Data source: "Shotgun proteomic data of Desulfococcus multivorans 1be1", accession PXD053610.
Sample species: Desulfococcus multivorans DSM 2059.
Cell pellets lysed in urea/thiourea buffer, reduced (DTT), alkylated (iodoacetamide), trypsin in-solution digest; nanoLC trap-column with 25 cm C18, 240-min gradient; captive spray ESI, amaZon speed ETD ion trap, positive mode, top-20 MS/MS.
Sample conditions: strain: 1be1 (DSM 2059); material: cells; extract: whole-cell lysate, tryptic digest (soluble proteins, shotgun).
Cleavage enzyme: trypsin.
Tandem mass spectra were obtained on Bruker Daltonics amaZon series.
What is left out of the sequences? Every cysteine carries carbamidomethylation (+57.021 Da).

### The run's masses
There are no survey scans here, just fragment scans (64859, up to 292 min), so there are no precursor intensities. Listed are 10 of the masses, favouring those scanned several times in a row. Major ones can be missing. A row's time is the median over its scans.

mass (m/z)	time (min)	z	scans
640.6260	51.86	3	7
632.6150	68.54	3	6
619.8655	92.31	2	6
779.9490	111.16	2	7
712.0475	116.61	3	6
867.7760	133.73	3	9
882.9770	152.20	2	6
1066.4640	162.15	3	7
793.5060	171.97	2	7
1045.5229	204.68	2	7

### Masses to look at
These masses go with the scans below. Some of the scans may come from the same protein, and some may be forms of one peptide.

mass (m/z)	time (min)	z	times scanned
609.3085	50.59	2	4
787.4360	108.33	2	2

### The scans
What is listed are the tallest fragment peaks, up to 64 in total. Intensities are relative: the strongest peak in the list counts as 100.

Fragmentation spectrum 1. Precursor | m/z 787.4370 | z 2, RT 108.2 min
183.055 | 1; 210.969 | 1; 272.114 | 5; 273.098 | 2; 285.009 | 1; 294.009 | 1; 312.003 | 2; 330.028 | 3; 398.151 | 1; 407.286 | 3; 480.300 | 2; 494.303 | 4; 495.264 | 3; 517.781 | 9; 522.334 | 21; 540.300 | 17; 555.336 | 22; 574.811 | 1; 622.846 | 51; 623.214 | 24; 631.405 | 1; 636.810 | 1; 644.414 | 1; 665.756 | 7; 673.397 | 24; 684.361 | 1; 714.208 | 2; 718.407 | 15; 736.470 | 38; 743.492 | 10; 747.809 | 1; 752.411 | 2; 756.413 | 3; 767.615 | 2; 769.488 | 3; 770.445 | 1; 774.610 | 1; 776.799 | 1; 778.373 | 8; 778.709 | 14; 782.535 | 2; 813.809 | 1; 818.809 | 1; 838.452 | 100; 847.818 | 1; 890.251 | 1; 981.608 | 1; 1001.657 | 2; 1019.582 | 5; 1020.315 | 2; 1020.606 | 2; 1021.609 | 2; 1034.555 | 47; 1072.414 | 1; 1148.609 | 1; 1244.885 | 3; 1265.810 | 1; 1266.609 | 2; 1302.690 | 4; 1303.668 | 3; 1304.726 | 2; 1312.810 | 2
Interpretation: EVTPIPVPGEPSVPR (prob. 0.99)
From: AAA domain containing protein (dsmv_0701, S7TGS1)
Fragment matches:
838.452  y8
622.846  y12 2+
1034.555  y10
555.336  y5
540.300  b5
718.407  b7-H2O
517.781  y10 2+
1302.690  b13
684.361  y6

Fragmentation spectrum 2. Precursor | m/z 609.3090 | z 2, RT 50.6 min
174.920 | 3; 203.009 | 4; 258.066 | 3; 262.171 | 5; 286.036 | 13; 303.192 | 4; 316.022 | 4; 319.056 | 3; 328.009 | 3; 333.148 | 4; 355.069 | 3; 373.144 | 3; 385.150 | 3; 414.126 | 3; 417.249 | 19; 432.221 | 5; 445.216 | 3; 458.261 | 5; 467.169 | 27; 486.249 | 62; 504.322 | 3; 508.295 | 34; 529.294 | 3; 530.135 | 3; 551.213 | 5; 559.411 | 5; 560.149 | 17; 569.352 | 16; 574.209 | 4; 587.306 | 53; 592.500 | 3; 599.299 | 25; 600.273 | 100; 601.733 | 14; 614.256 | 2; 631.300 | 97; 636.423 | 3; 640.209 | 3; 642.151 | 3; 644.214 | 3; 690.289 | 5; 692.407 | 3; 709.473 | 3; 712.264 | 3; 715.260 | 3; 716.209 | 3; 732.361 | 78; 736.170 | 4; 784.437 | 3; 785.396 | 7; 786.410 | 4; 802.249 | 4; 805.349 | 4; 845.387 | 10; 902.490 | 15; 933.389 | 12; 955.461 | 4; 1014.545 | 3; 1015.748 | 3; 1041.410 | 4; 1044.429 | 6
Interpretation: SDLGLTPTNDGK (prob. 0.90)
From: Ribosome-recycling factor (frr, S7VA82)
Fragment matches:
631.300  y6
732.361  y7
486.249  b5
587.306  b6
902.490  y9
785.396  b8
458.261  a5
786.410  b8 M+1
614.256  y6-NH3

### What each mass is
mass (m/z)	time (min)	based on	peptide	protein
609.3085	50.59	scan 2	SDLGLTPTNDGK	frr
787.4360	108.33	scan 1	EVTPIPVPGEPSVPR	AAA domain containing protein (S7TGS1)